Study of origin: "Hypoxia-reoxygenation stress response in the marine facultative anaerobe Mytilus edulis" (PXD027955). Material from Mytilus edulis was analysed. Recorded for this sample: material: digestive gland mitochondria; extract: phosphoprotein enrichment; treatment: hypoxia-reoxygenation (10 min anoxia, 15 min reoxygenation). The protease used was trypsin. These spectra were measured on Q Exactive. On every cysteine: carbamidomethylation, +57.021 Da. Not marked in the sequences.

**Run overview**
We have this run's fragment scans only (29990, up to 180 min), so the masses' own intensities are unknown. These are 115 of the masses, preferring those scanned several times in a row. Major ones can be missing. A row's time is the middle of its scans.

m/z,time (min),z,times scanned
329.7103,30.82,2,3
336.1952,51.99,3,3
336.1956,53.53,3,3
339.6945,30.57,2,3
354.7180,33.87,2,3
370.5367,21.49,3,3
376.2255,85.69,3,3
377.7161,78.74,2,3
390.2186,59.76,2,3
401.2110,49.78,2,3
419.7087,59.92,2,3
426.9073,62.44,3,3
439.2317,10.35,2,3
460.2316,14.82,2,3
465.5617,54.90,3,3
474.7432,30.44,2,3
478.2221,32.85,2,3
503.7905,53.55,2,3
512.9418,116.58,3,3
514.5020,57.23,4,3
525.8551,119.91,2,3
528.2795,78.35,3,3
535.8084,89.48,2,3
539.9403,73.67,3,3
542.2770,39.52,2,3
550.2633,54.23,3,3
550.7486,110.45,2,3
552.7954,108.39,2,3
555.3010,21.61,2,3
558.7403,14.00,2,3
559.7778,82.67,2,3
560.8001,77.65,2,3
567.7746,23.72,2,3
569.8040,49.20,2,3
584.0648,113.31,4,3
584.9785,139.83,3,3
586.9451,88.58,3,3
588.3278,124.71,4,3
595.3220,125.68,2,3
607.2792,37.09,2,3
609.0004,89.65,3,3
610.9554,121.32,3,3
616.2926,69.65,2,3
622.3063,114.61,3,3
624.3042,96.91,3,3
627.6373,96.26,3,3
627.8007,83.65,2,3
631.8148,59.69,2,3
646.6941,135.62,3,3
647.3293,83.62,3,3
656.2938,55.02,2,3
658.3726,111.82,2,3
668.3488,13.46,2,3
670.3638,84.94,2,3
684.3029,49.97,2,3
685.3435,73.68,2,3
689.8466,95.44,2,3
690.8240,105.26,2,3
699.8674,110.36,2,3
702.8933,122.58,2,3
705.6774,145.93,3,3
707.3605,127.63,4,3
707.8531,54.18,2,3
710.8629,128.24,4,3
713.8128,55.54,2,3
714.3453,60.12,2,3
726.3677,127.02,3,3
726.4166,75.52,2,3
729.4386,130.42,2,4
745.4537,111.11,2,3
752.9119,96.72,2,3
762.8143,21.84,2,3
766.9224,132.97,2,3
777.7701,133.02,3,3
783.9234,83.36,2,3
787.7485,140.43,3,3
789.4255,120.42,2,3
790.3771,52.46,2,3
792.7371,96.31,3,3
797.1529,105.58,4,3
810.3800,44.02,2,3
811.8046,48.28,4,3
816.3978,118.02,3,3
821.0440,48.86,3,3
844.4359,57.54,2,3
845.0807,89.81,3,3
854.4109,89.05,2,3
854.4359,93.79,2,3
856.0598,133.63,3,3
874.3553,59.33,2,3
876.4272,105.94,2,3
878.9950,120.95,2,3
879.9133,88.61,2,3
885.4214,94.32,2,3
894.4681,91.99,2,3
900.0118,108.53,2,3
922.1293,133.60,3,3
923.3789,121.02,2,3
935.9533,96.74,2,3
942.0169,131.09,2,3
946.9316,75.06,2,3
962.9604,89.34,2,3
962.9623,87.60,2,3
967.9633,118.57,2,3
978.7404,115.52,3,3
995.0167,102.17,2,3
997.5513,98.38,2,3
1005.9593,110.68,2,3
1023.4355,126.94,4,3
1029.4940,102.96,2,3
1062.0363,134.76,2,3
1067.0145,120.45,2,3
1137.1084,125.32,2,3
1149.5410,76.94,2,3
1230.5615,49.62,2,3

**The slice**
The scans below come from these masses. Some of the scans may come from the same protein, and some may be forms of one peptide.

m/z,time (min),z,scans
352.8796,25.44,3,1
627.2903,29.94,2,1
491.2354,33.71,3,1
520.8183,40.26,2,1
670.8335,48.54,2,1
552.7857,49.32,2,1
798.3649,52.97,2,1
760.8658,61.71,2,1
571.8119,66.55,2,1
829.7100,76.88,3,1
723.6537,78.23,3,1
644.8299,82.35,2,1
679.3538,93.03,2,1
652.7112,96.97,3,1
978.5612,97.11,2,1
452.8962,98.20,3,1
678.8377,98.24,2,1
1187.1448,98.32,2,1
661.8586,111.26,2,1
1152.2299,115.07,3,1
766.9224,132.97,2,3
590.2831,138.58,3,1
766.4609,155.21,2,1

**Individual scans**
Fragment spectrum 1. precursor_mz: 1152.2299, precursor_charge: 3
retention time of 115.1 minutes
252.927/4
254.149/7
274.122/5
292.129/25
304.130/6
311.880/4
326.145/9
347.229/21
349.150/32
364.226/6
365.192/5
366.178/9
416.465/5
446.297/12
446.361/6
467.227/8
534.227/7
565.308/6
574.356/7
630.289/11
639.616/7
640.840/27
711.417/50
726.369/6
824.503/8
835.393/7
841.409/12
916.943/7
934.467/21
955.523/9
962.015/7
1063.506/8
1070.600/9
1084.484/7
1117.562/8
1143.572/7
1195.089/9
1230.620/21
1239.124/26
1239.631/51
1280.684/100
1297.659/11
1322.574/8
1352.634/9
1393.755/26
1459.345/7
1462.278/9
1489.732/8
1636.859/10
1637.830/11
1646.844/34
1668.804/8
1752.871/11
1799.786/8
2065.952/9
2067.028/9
Possible identities:
- GQYQGLSQDPNSLSNLDQ(deam)DLPNNMIHQVSIK (confidence 0.35)
- GQYQGLSQDPNSLSNLDQDLPNNMIHQVSIK with an M+1 precursor (confidence 0.35)
- GQYQGLSQDPNSLSN(deam)LDQDLPNNMIHQVSIK (confidence 0.15)
Deamidation and a 13C precursor both add about 1 Da.
Ions assigned for the first candidate: 292.129 = internal QY, 326.145 = internal PNN, 347.229 = y3, 349.150 = b3, 365.192 = internal HQV, 446.297 = y4, 534.227 = b5, 574.356 = y5, 630.289 = b6-NH3, 640.840 = y11^2, 711.417 = y6, 824.503 = y7, 955.523 = y8, 1230.620 = y22-H2O^2, 1239.631 = y22^2, 1280.684 = y11, 1352.634 = y24-NH3^2, 1393.755 = y12, 1489.732 = y27^2, 1637.830 = y14, 1752.871 = y15, 1799.786 = b17-H2O, 2067.028 = y18

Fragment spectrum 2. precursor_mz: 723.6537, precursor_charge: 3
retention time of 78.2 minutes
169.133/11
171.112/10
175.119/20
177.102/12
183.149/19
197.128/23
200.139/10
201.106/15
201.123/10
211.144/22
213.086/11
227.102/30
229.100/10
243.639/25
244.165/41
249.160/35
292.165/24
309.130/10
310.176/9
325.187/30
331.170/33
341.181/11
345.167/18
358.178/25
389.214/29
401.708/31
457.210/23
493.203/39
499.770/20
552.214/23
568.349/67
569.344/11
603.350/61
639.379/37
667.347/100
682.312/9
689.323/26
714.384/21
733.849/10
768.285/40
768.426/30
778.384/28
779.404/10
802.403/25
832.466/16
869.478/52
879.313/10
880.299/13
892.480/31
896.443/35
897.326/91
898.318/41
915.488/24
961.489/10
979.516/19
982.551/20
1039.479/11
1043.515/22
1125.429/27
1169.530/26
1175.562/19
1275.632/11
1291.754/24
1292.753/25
Possible identities:
- NGHNETDEPMFTQPLM(ox)YK with an M+1 precursor (confidence 0.99)
Ions assigned: 292.165 = y2-H2O, 309.130 = b3, 310.176 = y2, 358.178 = internal PLM(ox), 457.210 = y3, 552.214 = b5, 603.350 = y5-CH4SO, 667.347 = y5, 768.285 = b7, 778.384 = y6-NH3, 879.313 = b8-H2O, 880.299 = b8-NH3, 896.443 = y7, 897.326 = b8, 979.516 = y8-CH4SO, 1043.515 = y8, 1125.429 = b10

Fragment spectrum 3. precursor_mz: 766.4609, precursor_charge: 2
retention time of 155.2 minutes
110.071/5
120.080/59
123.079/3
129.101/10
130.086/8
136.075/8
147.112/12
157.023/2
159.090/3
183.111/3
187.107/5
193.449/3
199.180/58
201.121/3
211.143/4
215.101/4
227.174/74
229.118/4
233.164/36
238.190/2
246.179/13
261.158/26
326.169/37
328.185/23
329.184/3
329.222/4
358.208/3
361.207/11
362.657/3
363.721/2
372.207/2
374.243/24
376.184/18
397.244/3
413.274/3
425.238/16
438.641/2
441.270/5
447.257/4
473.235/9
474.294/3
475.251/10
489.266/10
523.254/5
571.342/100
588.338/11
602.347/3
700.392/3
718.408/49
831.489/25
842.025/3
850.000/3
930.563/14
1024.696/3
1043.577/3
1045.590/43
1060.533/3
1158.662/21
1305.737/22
Possible identities:
- ILFLDVLFPLDVK (confidence 0.99)
Ions assigned: 120.080 = imm. F, 129.101 = y1-H2O, 130.086 = y1-NH3, 147.112 = y1, 187.107 = internal DV-CO, 199.180 = a2, 201.121 = internal LD-CO, 211.143 = internal PL, 215.101 = internal DV, 227.174 = b2, 229.118 = internal LD, 233.164 = internal LF-CO, 246.179 = y2, 261.158 = internal LF, 326.169 = internal PLD, 328.185 = internal LDV, 358.208 = internal LFP, 361.207 = y3, 374.243 = b3, 376.184 = internal FLD, 425.238 = internal PLDV, 441.270 = internal LDVL, 473.235 = internal FPLD, 474.294 = y4, 475.251 = internal FLDV, 489.266 = internal LFLD, 571.342 = y5, 602.347 = b5, 700.392 = y6-H2O, 718.408 = y6, 831.489 = y7, 930.563 = y8, 1045.590 = y9, 1158.662 = y10, 1305.737 = y11

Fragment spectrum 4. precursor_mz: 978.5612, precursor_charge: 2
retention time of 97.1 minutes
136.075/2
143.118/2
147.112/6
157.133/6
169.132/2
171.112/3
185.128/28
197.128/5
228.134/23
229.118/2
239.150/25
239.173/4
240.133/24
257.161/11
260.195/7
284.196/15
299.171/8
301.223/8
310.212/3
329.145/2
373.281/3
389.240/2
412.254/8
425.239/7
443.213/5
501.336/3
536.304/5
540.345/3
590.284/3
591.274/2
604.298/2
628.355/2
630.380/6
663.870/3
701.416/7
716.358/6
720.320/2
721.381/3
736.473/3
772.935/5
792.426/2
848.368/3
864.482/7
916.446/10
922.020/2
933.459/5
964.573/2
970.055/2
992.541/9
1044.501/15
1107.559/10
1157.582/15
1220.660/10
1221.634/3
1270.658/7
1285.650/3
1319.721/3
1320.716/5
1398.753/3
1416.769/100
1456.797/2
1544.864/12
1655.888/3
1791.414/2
Possible identities:
- IAVQKPVLDQYAEQLIK (confidence 0.99)
Ions assigned: 136.075 = imm. Y, 143.118 = internal AV-CO, 147.112 = y1, 157.133 = a2, 169.132 = internal PV-CO, 171.112 = internal AV, 185.128 = b2, 197.128 = internal PV, 228.134 = internal VQ, 229.118 = internal LD, 257.161 = internal QK, 260.195 = y2, 284.196 = b3, 299.171 = internal AVQ, 310.212 = internal PVL, 329.145 = internal AEQ, 373.281 = y3, 412.254 = b4, 425.239 = internal PVLD, 501.336 = y4, 540.345 = b5, 628.355 = b11^2, 630.380 = y5, 663.870 = b12^2, 701.416 = y6, 716.358 = internal PVLDQY, 736.473 = b7, 772.935 = y13^2, 792.426 = b14^2, 864.482 = y7, 922.020 = y16^2, 964.573 = b9, 970.055 = precursor-NH3^2, 992.541 = y8, 1107.559 = y9, 1220.660 = y10, 1319.721 = y11, 1398.753 = y12-H2O, 1416.769 = y12, 1544.864 = y13, 1655.888 = y14-NH3

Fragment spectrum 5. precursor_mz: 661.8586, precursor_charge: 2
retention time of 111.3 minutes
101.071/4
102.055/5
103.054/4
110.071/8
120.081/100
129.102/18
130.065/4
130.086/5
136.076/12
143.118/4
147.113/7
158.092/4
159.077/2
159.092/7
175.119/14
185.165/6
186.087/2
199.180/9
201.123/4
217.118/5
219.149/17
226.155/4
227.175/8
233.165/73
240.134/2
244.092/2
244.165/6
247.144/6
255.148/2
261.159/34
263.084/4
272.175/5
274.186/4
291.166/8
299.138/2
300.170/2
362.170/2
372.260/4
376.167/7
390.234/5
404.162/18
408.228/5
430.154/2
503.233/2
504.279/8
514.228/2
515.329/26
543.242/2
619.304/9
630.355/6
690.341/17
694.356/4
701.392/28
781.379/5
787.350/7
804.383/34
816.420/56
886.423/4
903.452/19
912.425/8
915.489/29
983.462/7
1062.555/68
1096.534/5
Possible identities:
- FIFVDADQIVR (confidence 0.99)
Ions assigned: 101.071 = imm. Q, 120.081 = imm. F, 158.092 = y1-NH3, 175.119 = y1, 219.149 = internal FV-CO, 233.165 = a2, 244.092 = internal DQ, 247.144 = internal FV, 261.159 = b2, 274.186 = y2, 362.170 = internal FVD, 408.228 = b3, 430.154 = internal DADQ, 515.329 = y4, 630.355 = y5, 701.392 = y6, 816.420 = y7, 915.489 = y8, 1062.555 = y9

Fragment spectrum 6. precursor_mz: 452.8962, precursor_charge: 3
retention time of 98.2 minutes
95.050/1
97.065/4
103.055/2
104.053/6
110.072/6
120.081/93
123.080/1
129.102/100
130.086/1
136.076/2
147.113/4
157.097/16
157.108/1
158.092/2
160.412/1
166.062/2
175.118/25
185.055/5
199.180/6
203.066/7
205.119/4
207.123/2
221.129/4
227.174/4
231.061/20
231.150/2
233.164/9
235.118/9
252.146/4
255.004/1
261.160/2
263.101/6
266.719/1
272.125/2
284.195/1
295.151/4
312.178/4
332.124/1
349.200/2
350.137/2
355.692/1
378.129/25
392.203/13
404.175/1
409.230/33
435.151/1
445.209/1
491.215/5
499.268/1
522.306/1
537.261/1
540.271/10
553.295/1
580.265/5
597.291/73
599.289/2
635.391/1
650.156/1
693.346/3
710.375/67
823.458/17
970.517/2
Possible identities:
- GVDDFIIGMPHR (confidence 0.99)
Ions assigned: 104.053 = imm. M, 110.072 = imm. H, 120.081 = imm. F, 129.102 = a2, 157.097 = b2, 157.108 = y1-H2O, 158.092 = y1-NH3, 175.118 = y1, 199.180 = internal II-CO, 203.066 = internal DD-CO, 205.119 = y3^2, 207.123 = internal PH-CO, 227.174 = internal II, 231.061 = internal DD, 233.164 = internal FI-CO, 235.118 = internal PH, 261.160 = internal FI, 263.101 = internal DF, 272.125 = b3, 284.195 = internal IIG, 295.151 = y2-NH3, 312.178 = y2, 355.692 = y6^2, 378.129 = internal DDF, 392.203 = y3-NH3, 409.230 = y3, 491.215 = internal DDFI, 540.271 = y4, 580.265 = y5-NH3, 597.291 = y5, 693.346 = y6-NH3, 710.375 = y6, 823.458 = y7

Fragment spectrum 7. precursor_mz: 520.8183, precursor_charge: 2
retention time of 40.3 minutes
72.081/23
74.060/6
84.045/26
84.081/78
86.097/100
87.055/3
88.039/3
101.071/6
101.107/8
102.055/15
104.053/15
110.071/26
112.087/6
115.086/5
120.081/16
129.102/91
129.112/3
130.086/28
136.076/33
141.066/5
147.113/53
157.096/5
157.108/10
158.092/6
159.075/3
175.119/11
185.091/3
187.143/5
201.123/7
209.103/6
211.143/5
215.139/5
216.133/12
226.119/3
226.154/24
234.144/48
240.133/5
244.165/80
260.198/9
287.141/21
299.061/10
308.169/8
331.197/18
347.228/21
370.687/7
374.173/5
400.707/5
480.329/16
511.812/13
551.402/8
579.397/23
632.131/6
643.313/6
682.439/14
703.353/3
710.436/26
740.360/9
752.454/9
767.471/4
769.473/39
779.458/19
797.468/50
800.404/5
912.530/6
Possible identities:
- RPLIVMSPK (confidence 0.99)
Ions assigned: 72.081 = imm. V, 84.081 = imm. K-NH3, 86.097 = imm. L/I, 101.107 = imm. K, 104.053 = imm. M, 112.087 = imm. R-NH3, 129.102 = y1-H2O, 129.112 = a1, 130.086 = y1-NH3, 147.113 = y1, 157.096 = internal SP-CO, 185.091 = internal SP, 211.143 = internal PL, 226.154 = y2-H2O, 244.165 = y2, 331.197 = y3, 480.329 = b4, 511.812 = precursor-H2O^2, 551.402 = a5, 579.397 = b5, 682.439 = a6, 710.436 = b6, 769.473 = a7, 779.458 = b7-H2O, 797.468 = b7

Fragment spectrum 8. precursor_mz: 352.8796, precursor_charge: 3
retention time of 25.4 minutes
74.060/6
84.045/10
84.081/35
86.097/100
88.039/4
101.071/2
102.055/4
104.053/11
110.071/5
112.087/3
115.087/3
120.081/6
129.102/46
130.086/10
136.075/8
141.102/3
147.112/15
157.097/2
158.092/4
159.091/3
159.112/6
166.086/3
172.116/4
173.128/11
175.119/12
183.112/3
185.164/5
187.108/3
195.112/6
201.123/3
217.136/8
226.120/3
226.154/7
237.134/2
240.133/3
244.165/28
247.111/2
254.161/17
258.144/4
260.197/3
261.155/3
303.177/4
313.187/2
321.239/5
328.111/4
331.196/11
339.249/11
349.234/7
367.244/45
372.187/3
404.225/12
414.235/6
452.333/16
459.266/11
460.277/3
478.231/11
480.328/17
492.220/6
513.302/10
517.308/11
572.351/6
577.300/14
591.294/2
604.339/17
Compared with scan 7, this peptide measures about 15.99 Da heavier. Shared peaks include scan 7's b4, y1, y2 and y3.
Possible identities:
- RPLIVM(ox)SPK (confidence 0.99)
Ions assigned: 74.060 = y1^2, 84.081 = imm. K-NH3, 86.097 = imm. L/I, 104.053 = imm. M, 112.087 = imm. R-NH3, 129.102 = y1-H2O, 130.086 = y1-NH3, 147.112 = y1, 157.097 = y3-H2O^2, 175.119 = b3-H2O^2, 226.154 = y2-H2O, 237.134 = b2-NH3, 244.165 = y2, 247.111 = internal VM(ox), 254.161 = b2, 313.187 = y3-H2O, 331.196 = y3, 339.249 = a3, 349.234 = b3-H2O, 367.244 = b3, 414.235 = y4-CH4SO, 452.333 = a4, 478.231 = y4, 480.328 = b4, 513.302 = y5-CH4SO, 577.300 = y5

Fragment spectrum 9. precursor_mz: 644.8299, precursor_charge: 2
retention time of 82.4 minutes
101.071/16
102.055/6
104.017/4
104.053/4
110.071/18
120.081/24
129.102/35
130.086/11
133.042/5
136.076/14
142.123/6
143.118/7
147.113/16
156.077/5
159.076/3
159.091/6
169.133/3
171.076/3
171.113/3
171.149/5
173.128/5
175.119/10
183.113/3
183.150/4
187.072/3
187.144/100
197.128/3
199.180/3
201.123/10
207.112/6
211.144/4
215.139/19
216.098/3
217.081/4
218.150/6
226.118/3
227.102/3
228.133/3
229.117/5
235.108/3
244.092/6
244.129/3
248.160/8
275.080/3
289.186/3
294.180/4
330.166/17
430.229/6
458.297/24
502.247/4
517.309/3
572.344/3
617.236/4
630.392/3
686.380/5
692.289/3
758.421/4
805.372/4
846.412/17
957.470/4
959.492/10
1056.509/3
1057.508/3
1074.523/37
Possible identities:
- TIDLCNNPLTK (confidence 0.99)
Ions assigned: 129.102 = y1-H2O, 130.086 = y1-NH3, 133.042 = imm. C(cam), 147.113 = y1, 183.150 = internal PL-CO, 187.144 = a2, 197.128 = b2-H2O, 201.123 = internal ID-CO, 211.144 = internal PL, 215.139 = b2, 229.117 = internal ID, 248.160 = y2, 275.080 = internal CN, 330.166 = b3, 458.297 = y4, 572.344 = y5, 686.380 = y6, 846.412 = y7, 959.492 = y8, 1056.509 = y9-H2O, 1057.508 = y9-H2O 13C, 1074.523 = y9

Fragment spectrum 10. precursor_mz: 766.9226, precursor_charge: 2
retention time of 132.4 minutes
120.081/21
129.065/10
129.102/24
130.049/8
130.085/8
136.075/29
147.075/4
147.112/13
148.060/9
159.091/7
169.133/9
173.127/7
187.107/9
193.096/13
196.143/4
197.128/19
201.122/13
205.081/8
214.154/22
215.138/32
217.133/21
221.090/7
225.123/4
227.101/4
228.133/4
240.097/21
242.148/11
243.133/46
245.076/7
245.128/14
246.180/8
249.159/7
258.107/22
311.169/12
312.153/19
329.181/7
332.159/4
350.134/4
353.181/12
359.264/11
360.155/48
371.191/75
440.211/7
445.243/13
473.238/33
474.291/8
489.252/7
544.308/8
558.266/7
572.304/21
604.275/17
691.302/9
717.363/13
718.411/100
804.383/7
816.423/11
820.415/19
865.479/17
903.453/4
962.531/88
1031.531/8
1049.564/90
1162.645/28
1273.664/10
Possible identities:
- IEQISPFPFDLVK (confidence 0.99)
Ions assigned: 120.081 = imm. F, 129.102 = y1-H2O, 130.085 = y1-NH3, 147.112 = y1, 173.127 = internal IS-CO, 201.122 = internal IS, 214.154 = internal QI-CO, 215.138 = a2, 217.133 = internal PF-CO, 225.123 = b2-H2O, 240.097 = internal EQ-H2O, 242.148 = internal QI, 243.133 = b2, 245.128 = internal PF, 246.180 = y2, 258.107 = internal EQ, 311.169 = internal QIS-H2O, 329.181 = internal QIS, 332.159 = internal SPF, 353.181 = b3-H2O, 359.264 = y3, 360.155 = internal PFD, 371.191 = b3, 445.243 = internal ISPF, 473.238 = internal PFDL, 474.291 = y4, 489.252 = internal PFPF, 572.304 = internal PFDLV, 604.275 = internal PFPFD, 718.411 = y6, 865.479 = y7, 962.531 = y8, 1049.564 = y9, 1162.645 = y10

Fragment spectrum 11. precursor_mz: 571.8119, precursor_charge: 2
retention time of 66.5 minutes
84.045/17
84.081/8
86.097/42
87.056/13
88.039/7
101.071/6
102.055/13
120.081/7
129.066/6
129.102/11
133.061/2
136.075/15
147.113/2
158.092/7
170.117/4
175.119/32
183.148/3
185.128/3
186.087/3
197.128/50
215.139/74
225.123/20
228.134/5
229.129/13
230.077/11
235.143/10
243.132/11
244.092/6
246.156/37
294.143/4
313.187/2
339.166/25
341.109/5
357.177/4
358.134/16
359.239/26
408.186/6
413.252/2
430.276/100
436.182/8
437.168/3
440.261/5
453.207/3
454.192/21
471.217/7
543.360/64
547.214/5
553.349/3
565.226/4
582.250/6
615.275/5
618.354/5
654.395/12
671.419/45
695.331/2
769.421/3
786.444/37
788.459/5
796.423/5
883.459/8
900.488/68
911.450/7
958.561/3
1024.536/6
Possible identities:
- ELNDQIAIAR (confidence 0.99)
Ions assigned: 84.045 = imm. E-H2O, 86.097 = imm. L/I, 87.056 = imm. N, 88.039 = imm. D, 101.071 = imm. Q, 102.055 = a1, 158.092 = y1-NH3, 175.119 = y1, 185.128 = internal IA, 215.139 = a2, 225.123 = b2-H2O, 228.134 = internal LN, 229.129 = y2-NH3, 230.077 = internal ND, 243.132 = b2, 244.092 = internal DQ, 246.156 = y2, 313.187 = internal QIA, 339.166 = b3-H2O, 357.177 = b3, 358.134 = internal NDQ, 359.239 = y3, 413.252 = y4-NH3, 430.276 = y4, 454.192 = b4-H2O, 471.217 = internal LNDQ, 543.360 = y5, 582.250 = b5-H2O, 654.395 = y6-NH3, 671.419 = y6, 695.331 = b6-H2O, 769.421 = y7-NH3, 786.444 = y7, 883.459 = y8-NH3, 900.488 = y8

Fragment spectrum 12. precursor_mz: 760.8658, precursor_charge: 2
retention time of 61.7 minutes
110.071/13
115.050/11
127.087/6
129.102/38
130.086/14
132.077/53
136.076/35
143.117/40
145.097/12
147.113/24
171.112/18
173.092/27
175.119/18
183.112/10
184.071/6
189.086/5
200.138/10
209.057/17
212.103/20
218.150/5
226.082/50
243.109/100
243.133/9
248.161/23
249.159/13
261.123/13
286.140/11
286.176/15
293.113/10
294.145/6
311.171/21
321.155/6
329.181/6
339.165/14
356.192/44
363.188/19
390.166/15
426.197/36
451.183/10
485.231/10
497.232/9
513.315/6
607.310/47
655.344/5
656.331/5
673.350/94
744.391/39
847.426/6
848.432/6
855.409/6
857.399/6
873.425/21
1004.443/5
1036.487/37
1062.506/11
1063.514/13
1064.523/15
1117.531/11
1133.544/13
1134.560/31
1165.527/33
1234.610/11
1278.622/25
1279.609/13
Possible identities:
- NQLEYEAPNVDTK (confidence 0.99)
Ions assigned: 129.102 = y1-H2O, 130.086 = y1-NH3, 136.076 = imm. Y, 147.113 = y1, 212.103 = internal PN, 226.082 = b2-NH3, 243.109 = b2, 243.133 = internal LE, 248.161 = y2, 293.113 = internal EY, 311.171 = internal PNV, 339.165 = b3-NH3, 356.192 = b3, 363.188 = y3, 426.197 = internal PNVD, 485.231 = b4, 655.344 = y6-H2O, 656.331 = y6-NH3, 673.350 = y6, 744.391 = y7, 855.409 = y8-H2O, 873.425 = y8, 1036.487 = y9, 1165.527 = y10, 1278.622 = y11

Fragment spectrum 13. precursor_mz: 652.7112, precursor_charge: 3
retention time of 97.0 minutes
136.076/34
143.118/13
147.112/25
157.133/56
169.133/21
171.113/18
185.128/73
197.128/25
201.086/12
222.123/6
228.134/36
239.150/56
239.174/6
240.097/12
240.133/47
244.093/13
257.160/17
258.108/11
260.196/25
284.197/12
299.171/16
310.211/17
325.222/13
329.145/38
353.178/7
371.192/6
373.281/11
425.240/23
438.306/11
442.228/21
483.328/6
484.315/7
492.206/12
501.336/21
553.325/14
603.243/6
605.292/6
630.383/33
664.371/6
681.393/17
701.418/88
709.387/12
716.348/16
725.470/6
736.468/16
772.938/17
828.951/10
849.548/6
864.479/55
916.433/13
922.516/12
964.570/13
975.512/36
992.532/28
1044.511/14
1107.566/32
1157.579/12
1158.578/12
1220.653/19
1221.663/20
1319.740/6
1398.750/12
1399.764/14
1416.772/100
The same neutral mass as scan 4, in a different charge state and at about the same time. The peaks in common include that scan's y5, y6, y7, y8, y9, y10, y12 and y13^2.
Possible identities:
- IAVQKPVLDQYAEQLIK (confidence 0.99)
Ions assigned: 136.076 = imm. Y, 143.118 = internal AV-CO, 147.112 = y1, 157.133 = a2, 169.133 = internal PV-CO, 171.113 = internal AV, 185.128 = b2, 197.128 = internal PV, 201.086 = internal AE, 228.134 = internal VQ, 240.097 = internal EQ-H2O, 244.093 = internal DQ, 257.160 = internal QK, 258.108 = internal EQ, 260.196 = y2, 284.197 = b3, 299.171 = internal AVQ, 310.211 = internal PVL, 325.222 = internal KPV, 329.145 = internal AEQ, 371.192 = internal EQL, 373.281 = y3, 425.240 = internal PVLD, 438.306 = internal KPVL, 442.228 = internal AEQL, 483.328 = y4-H2O, 484.315 = y4-NH3, 492.206 = internal QYAE, 501.336 = y4, 630.383 = y5, 701.418 = y6, 736.468 = b7, 772.938 = y13^2, 849.548 = b8, 864.479 = y7, 964.570 = b9, 975.512 = y8-NH3, 992.532 = y8, 1107.566 = y9, 1220.653 = y10, 1221.663 = y10 13C, 1398.750 = y12-H2O, 1399.764 = y12-NH3, 1416.772 = y12

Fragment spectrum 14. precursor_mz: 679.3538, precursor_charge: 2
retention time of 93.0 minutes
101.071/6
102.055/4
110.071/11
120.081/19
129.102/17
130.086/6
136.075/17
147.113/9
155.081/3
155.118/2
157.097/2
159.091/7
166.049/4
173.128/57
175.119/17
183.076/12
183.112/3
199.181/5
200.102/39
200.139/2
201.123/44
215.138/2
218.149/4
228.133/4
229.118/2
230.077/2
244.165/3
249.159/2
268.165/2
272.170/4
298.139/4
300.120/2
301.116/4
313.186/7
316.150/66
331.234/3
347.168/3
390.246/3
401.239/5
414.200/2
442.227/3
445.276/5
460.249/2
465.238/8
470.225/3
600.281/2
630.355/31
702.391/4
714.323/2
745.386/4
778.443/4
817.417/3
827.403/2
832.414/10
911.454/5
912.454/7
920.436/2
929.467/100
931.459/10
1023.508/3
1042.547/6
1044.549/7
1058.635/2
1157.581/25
Possible identities:
- TVDIPSDGLLGDR (confidence 0.99)
Ions assigned: 173.128 = a2, 175.119 = y1, 183.112 = b2-H2O, 201.123 = b2, 229.118 = internal DI, 298.139 = b3-H2O, 300.120 = internal PSD, 316.150 = b3, 347.168 = y3, 460.249 = y4, 465.238 = y9^2, 470.225 = internal PSDGL, 630.355 = y6, 745.386 = y7, 832.414 = y8, 911.454 = y9-H2O, 929.467 = y9, 1042.547 = y10, 1157.581 = y11

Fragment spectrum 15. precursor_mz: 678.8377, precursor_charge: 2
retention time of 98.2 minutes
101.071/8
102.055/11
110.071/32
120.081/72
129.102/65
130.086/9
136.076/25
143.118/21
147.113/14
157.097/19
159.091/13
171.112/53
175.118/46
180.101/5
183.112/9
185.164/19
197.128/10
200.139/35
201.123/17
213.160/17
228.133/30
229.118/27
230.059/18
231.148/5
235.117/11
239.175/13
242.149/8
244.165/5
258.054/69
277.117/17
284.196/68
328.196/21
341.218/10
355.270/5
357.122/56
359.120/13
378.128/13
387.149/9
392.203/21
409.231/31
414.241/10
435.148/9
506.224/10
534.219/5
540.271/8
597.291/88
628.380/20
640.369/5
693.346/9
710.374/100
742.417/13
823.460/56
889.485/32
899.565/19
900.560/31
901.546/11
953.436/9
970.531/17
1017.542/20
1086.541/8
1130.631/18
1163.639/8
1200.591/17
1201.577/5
The same neutral mass as scan 6, in a different charge state and at about the same time. The peaks in common include scan 6's b2, y1, y3, y4, y5, y6 and y7.
Possible identities:
- GVDDFIIGMPHR (confidence 0.99)
Ions assigned: 110.071 = imm. H, 120.081 = imm. F, 129.102 = a2, 143.118 = internal IG-CO, 157.097 = b2, 171.112 = internal IG, 175.118 = y1, 235.117 = internal PH, 284.196 = internal IIG, 378.128 = internal DDF, 387.149 = b4, 392.203 = y3-NH3, 409.231 = y3, 506.224 = a5, 534.219 = b5, 540.271 = y4, 597.291 = y5, 693.346 = y6-NH3, 710.374 = y6, 823.460 = y7, 970.531 = y8, 1200.591 = y10

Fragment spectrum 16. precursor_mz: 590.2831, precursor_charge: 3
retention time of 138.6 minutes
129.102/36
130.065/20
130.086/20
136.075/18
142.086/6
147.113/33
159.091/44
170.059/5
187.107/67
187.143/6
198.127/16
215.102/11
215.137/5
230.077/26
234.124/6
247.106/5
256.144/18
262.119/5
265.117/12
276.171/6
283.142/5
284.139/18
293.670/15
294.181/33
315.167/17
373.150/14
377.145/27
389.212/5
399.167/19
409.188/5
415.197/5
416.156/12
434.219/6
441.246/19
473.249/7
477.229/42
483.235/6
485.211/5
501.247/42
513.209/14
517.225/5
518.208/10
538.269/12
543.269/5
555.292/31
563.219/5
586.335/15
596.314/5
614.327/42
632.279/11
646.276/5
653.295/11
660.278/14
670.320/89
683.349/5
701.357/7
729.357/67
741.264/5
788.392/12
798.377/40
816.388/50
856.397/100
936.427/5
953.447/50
Possible identities:
- KGEWLDSPWDNFFK (confidence 0.99)
Ions assigned: 129.102 = y1-H2O, 130.086 = y1-NH3, 147.113 = y1, 159.091 = imm. W, 230.077 = internal DN, 234.124 = internal NF-CO, 256.144 = internal PW-CO, 262.119 = internal NF, 276.171 = y2-H2O, 284.139 = internal PW, 294.181 = y2, 315.167 = b3, 373.150 = internal GEW, 377.145 = internal DNF, 399.167 = internal PWD, 409.188 = internal NFF, 415.197 = internal WLD, 416.156 = internal WDN, 441.246 = y3, 473.249 = a4, 477.229 = y7^2, 483.235 = b4-H2O, 501.247 = b4, 513.209 = internal PWDN, 538.269 = y4-NH3, 555.292 = y4, 586.335 = a5, 596.314 = b5-H2O, 614.327 = b5, 653.295 = y5-NH3, 660.278 = internal PWDNF, 670.320 = y5, 701.357 = a6, 729.357 = b6, 788.392 = a7, 798.377 = b7-H2O, 816.388 = b7, 856.397 = y6, 936.427 = y7-NH3, 953.447 = y7

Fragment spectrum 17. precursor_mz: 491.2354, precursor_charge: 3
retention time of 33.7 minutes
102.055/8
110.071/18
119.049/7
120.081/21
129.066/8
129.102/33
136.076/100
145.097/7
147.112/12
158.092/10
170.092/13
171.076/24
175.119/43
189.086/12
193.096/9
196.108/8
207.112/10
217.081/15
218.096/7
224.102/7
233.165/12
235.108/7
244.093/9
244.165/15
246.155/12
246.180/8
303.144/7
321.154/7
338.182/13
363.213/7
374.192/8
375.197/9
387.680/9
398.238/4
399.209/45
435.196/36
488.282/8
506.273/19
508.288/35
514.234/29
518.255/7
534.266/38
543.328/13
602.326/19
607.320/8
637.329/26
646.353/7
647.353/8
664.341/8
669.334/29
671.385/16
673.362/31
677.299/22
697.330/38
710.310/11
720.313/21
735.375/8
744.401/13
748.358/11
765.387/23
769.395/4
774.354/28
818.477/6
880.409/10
Possible identities:
- YRDVYPYDHSR with an M+1 precursor (confidence 0.90)
Ions assigned: 110.071 = imm. H, 136.076 = imm. Y, 158.092 = y1-NH3, 175.119 = y1, 303.144 = b2-NH3, 387.680 = y6^2, 399.209 = y3, 435.196 = b3, 506.273 = a4, 514.234 = y4, 534.266 = b4, 669.334 = a5, 677.299 = y5, 697.330 = b5, 774.354 = y6

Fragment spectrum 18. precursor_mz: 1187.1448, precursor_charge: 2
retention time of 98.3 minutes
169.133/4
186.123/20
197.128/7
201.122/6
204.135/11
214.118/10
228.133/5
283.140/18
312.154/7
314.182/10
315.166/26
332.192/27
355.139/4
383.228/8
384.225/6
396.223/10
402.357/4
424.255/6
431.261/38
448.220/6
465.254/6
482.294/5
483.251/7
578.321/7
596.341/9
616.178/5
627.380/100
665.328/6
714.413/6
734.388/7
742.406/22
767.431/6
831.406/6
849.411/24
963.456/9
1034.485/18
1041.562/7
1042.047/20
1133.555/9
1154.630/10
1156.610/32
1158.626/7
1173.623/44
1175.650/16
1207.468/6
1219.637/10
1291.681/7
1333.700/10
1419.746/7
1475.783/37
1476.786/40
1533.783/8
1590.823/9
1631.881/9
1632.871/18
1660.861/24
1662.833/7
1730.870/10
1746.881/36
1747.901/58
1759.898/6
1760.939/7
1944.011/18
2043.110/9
Possible identities:
- NVSLSLVANPSHLEAVDPVVQGK (confidence 0.99)
Ions assigned: 169.133 = internal PV-CO, 186.123 = a2, 197.128 = internal PV, 201.122 = internal SL, 204.135 = y2, 214.118 = b2, 228.133 = internal VQ, 283.140 = b3-H2O, 312.154 = internal VDP, 314.182 = y3-H2O, 315.166 = y3-NH3, 332.192 = y3, 384.225 = internal VVQG, 396.223 = b4-H2O, 424.255 = internal PVVQ, 431.261 = y4, 483.251 = b5-H2O, 596.341 = b6-H2O, 627.380 = y6, 742.406 = y7, 767.431 = b8-NH3, 1041.562 = y10, 1154.630 = y11, 1219.637 = b12, 1291.681 = y12, 1475.783 = y14, 1476.786 = y14 13C, 1631.881 = b16, 1660.861 = y16, 1746.881 = b17

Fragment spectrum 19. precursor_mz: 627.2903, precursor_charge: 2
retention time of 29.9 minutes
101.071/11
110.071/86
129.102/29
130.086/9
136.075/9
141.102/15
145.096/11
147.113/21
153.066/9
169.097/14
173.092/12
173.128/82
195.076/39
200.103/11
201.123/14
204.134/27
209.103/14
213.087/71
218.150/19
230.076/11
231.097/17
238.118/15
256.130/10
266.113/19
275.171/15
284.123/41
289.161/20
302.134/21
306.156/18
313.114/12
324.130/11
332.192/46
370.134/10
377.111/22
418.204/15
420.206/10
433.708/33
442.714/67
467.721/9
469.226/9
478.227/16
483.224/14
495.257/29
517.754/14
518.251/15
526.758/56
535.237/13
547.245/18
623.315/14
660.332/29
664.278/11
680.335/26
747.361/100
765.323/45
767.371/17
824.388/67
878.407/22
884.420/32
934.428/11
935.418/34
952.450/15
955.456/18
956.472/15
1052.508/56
Possible identities:
- (ac)-STAQGSGGAYGAGK (confidence 0.99)
Ions assigned: 101.071 = imm. Q, 129.102 = y1-H2O, 130.086 = y1-NH3, 136.075 = imm. Y, 147.113 = y1, 204.134 = y2, 213.087 = b2-H2O, 231.097 = b2, 275.171 = y3, 284.123 = b3-H2O, 302.134 = b3, 332.192 = y4, 467.721 = y11-H2O^2, 478.227 = y5-NH3, 495.257 = y5, 623.315 = y7, 680.335 = y8, 767.371 = y9, 824.388 = y10, 934.428 = y11-H2O, 935.418 = y11-NH3, 952.450 = y11
Further peaks fit a co-eluting peptide: SIPAHSLEEGGR, charge 2, m/z 626.82; its peaks: 201.123 = b2, 289.161 = y3, 418.204 = y4, 547.245 = y5, 660.332 = y6, 747.361 = y7, 884.420 = y8, 955.456 = y9, 1052.508 = y10

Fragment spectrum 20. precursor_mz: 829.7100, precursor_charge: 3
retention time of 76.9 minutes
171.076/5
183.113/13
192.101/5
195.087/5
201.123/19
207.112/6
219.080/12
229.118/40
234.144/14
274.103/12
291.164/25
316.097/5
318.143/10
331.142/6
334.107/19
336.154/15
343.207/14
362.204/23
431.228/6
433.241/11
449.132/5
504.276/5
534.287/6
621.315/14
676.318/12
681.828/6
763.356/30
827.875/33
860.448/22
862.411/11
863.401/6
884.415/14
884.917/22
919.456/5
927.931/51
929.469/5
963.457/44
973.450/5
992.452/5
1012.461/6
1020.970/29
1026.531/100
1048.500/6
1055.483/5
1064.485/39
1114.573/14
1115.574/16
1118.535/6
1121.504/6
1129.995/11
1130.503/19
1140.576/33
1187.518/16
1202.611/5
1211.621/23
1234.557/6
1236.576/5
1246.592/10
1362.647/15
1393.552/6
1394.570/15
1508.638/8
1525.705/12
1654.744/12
Possible identities:
- LDMSDASIEYCGREPAASTAAGSK (confidence 0.99)
Ions assigned: 201.123 = a2, 219.080 = internal MS, 229.118 = b2, 234.144 = y2, 274.103 = internal SDA, 291.164 = y3, 316.097 = internal DMS-H2O, 334.107 = internal DMS, 362.204 = y4, 433.241 = y5, 449.132 = internal DMSD, 534.287 = y6, 621.315 = y7, 681.828 = y14^2, 763.356 = y15^2, 827.875 = y16^2, 860.448 = y10, 884.415 = y17^2, 884.917 = y17^2 13C, 927.931 = y18^2, 963.457 = y19^2, 1012.461 = y20-NH3^2, 1020.970 = y20^2, 1055.483 = y21-H2O^2, 1064.485 = y21^2, 1121.504 = y22-NH3^2, 1129.995 = y22^2, 1130.503 = y22^2 13C, 1187.518 = y23^2, 1202.611 = y13, 1362.647 = y14, 1525.705 = y15, 1654.744 = y16

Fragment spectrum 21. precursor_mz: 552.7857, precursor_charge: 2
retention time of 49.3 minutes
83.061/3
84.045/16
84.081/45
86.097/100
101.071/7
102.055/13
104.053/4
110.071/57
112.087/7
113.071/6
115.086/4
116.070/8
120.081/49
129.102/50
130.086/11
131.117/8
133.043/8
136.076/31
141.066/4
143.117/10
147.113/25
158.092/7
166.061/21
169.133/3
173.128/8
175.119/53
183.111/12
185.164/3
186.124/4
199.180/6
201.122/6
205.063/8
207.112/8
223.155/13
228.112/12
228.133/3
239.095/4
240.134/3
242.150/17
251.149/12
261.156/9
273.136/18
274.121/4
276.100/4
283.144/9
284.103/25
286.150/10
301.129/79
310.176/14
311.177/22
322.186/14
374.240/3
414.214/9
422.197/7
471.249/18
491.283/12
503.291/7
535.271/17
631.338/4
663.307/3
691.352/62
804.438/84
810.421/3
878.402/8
Possible identities:
- YHLGMSIQR (confidence 0.98)
Ions assigned: 84.045 = imm. Q-NH3, 86.097 = imm. L/I, 101.071 = imm. Q, 104.053 = imm. M, 110.071 = imm. H, 112.087 = imm. R-NH3, 136.076 = imm. Y, 158.092 = y1-NH3, 173.128 = internal SI-CO, 175.119 = y1, 183.111 = internal SI-H2O, 201.122 = internal SI, 223.155 = internal HL-CO, 242.150 = internal IQ, 251.149 = internal HL, 273.136 = a2, 276.100 = internal GMS, 286.150 = y2-NH3, 301.129 = b2, 414.214 = b3, 471.249 = y8^2, 503.291 = y4, 691.352 = y6, 804.438 = y7

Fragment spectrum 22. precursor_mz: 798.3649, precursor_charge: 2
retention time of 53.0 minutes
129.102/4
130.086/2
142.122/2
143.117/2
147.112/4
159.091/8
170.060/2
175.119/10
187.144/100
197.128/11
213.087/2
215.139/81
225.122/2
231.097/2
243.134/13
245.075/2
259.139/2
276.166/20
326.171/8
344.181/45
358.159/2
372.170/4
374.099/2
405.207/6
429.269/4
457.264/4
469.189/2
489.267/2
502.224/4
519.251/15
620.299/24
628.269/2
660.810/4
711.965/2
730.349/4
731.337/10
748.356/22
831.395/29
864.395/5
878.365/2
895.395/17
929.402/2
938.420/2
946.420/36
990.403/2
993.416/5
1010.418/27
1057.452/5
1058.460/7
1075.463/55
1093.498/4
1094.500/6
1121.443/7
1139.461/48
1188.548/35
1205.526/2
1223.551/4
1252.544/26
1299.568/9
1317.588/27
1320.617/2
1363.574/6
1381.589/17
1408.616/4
Possible identities:
- TLEIEDM(ox)QTNETR (confidence 0.99)
Ions assigned: 175.119 = y1, 187.144 = a2, 197.128 = b2-H2O, 213.087 = internal ET-H2O, 215.139 = b2, 225.122 = internal LE-H2O, 231.097 = internal ET, 243.134 = internal LE, 245.075 = internal ED, 259.139 = y2-NH3, 276.166 = y2, 326.171 = b3-H2O, 344.181 = b3, 358.159 = internal IED, 405.207 = y3, 429.269 = a4, 457.264 = b4, 502.224 = y4-NH3, 519.251 = y4, 620.299 = y5, 730.349 = y6-H2O, 731.337 = y6-NH3, 748.356 = y6, 831.395 = y7-CH4SO, 878.365 = y7-NH3, 895.395 = y7, 946.420 = y8-CH4SO, 1010.418 = y8, 1075.463 = y9-CH4SO, 1121.443 = y9-H2O, 1139.461 = y9, 1188.548 = y10-CH4SO, 1252.544 = y10, 1317.588 = y11-CH4SO, 1363.574 = y11-H2O, 1381.589 = y11

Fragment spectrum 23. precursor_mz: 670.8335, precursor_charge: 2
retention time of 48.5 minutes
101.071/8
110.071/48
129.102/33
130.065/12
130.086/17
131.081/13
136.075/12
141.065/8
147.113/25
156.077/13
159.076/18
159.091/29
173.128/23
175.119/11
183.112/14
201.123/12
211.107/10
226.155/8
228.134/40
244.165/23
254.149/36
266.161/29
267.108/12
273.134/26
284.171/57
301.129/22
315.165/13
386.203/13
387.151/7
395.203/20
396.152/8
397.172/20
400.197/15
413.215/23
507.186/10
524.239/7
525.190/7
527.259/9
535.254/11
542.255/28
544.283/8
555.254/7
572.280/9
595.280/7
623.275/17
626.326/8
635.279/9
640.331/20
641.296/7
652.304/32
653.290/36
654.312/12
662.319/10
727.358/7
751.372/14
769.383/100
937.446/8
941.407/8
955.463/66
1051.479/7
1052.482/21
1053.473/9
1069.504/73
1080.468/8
Possible identities:
- ASINWVQEEHK (confidence 0.99)
Ions assigned: 101.071 = imm. Q, 110.071 = imm. H, 129.102 = y1-H2O, 130.086 = y1-NH3, 131.081 = a2, 141.065 = b2-H2O, 147.113 = y1, 159.076 = b2, 159.091 = imm. W, 173.128 = internal SI-CO, 183.112 = internal SI-H2O, 201.123 = internal SI, 228.134 = internal IN, 244.165 = a3, 254.149 = b3-H2O, 266.161 = y2-H2O, 267.108 = internal EH, 273.134 = internal NW-CO, 284.171 = y2, 301.129 = internal NW, 315.165 = internal SIN, 386.203 = b4, 387.151 = internal QEE, 395.203 = y3-H2O, 396.152 = internal EEH, 400.197 = internal NWV, 413.215 = y3, 535.254 = y8^2, 542.255 = y4, 544.283 = a5, 555.254 = b5-NH3, 572.280 = b5, 652.304 = y5-H2O, 653.290 = y5-NH3, 662.319 = precursor-NH3^2, 751.372 = y6-H2O, 769.383 = y6, 937.446 = y7-H2O, 955.463 = y7, 1052.482 = y8-NH3, 1069.504 = y8

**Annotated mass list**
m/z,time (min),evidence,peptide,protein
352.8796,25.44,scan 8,RPLIVM(ox)SPK,oxoglutarate dehydrogenase (succinyl-transferring) (A0A8S3TLU8)
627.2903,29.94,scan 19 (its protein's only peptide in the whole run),(ac)-STAQGSGGAYGAGK,Synaptogyrin-3 (A0A8S3T3X9) (rests on one peptide)
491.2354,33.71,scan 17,YRDVYPYDHSR with an M+1 precursor,protein-tyrosine-phosphatase (A0A8S3TGL1)
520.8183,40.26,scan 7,RPLIVMSPK,oxoglutarate dehydrogenase (succinyl-transferring) (A0A8S3TLU8)
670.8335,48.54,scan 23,ASINWVQEEHK,oxoglutarate dehydrogenase (succinyl-transferring) (A0A8S3TLU8)
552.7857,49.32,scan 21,YHLGMSIQR,oxoglutarate dehydrogenase (succinyl-transferring) (A0A8S3TLU8)
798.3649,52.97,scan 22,TLEIEDM(ox)QTNETR,protein-tyrosine-phosphatase (A0A8S3TGL1)
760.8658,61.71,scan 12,NQLEYEAPNVDTK,HUGT (A0A8S3QZG6)
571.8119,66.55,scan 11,ELNDQIAIAR,oxoglutarate dehydrogenase (succinyl-transferring) (A0A8S3TLU8)
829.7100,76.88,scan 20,LDMSDASIEYCGREPAASTAAGSK,oxoglutarate dehydrogenase (succinyl-transferring) (A0A8S3TLU8)
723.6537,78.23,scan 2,NGHNETDEPMFTQPLM(ox)YK with an M+1 precursor,oxoglutarate dehydrogenase (succinyl-transferring) (A0A8S3TLU8)
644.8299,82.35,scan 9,TIDLCNNPLTK,HUGT (A0A8S3QZG6)
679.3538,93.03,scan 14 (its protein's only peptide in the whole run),TVDIPSDGLLGDR,Palmitoyltransferase (A0A8S3UGN7) (rests on one peptide)
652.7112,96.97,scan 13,IAVQKPVLDQYAEQLIK,oxoglutarate dehydrogenase (succinyl-transferring) (A0A8S3TLU8)
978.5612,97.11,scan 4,IAVQKPVLDQYAEQLIK,oxoglutarate dehydrogenase (succinyl-transferring) (A0A8S3TLU8)
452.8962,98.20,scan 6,GVDDFIIGMPHR,oxoglutarate dehydrogenase (succinyl-transferring) (A0A8S3TLU8)
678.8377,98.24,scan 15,GVDDFIIGMPHR,oxoglutarate dehydrogenase (succinyl-transferring) (A0A8S3TLU8)
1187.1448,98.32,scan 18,NVSLSLVANPSHLEAVDPVVQGK,oxoglutarate dehydrogenase (succinyl-transferring) (A0A8S3TLU8)
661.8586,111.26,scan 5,FIFVDADQIVR,HUGT (A0A8S3QZG6)
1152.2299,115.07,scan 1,GQYQGLSQDPNSLSNLDQ(deam)DLPNNMIHQVSIK (uncertain),HUGT (A0A8S3QZG6)
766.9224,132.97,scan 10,IEQISPFPFDLVK,oxoglutarate dehydrogenase (succinyl-transferring) (A0A8S3TLU8)
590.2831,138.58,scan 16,KGEWLDSPWDNFFK,oxoglutarate dehydrogenase (succinyl-transferring) (A0A8S3TLU8)
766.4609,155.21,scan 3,ILFLDVLFPLDVK,HUGT (A0A8S3QZG6)

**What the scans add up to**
- Scans 1, 3, 5, 9 and 12: 5 peptides of HUGT (MEDL_14390, A0A8S3QZG6). These scans cover residues 191-203, 205-215, 287-317, 340-350 and 385-397 of its 409 residues.
- Scans 2, 4, 6, 7, 8, 10, 11, 13, 15, 16, 18, 20, 21 and 23: 11 peptides of oxoglutarate dehydrogenase (succinyl-transferring) (MEDL_47223, A0A8S3TLU8). These scans cover residues 55-66, 103-111, 119-141, 265-282, 284-300, 332-345, 604-612, 672-694, 703-713 and 732-755 of its 774 residues.
- Scans 17 and 22: 2 peptides of protein-tyrosine-phosphatase (MEDL_45482, A0A8S3TGL1). These scans cover residues 54-64 and 169-181 of its 432 residues.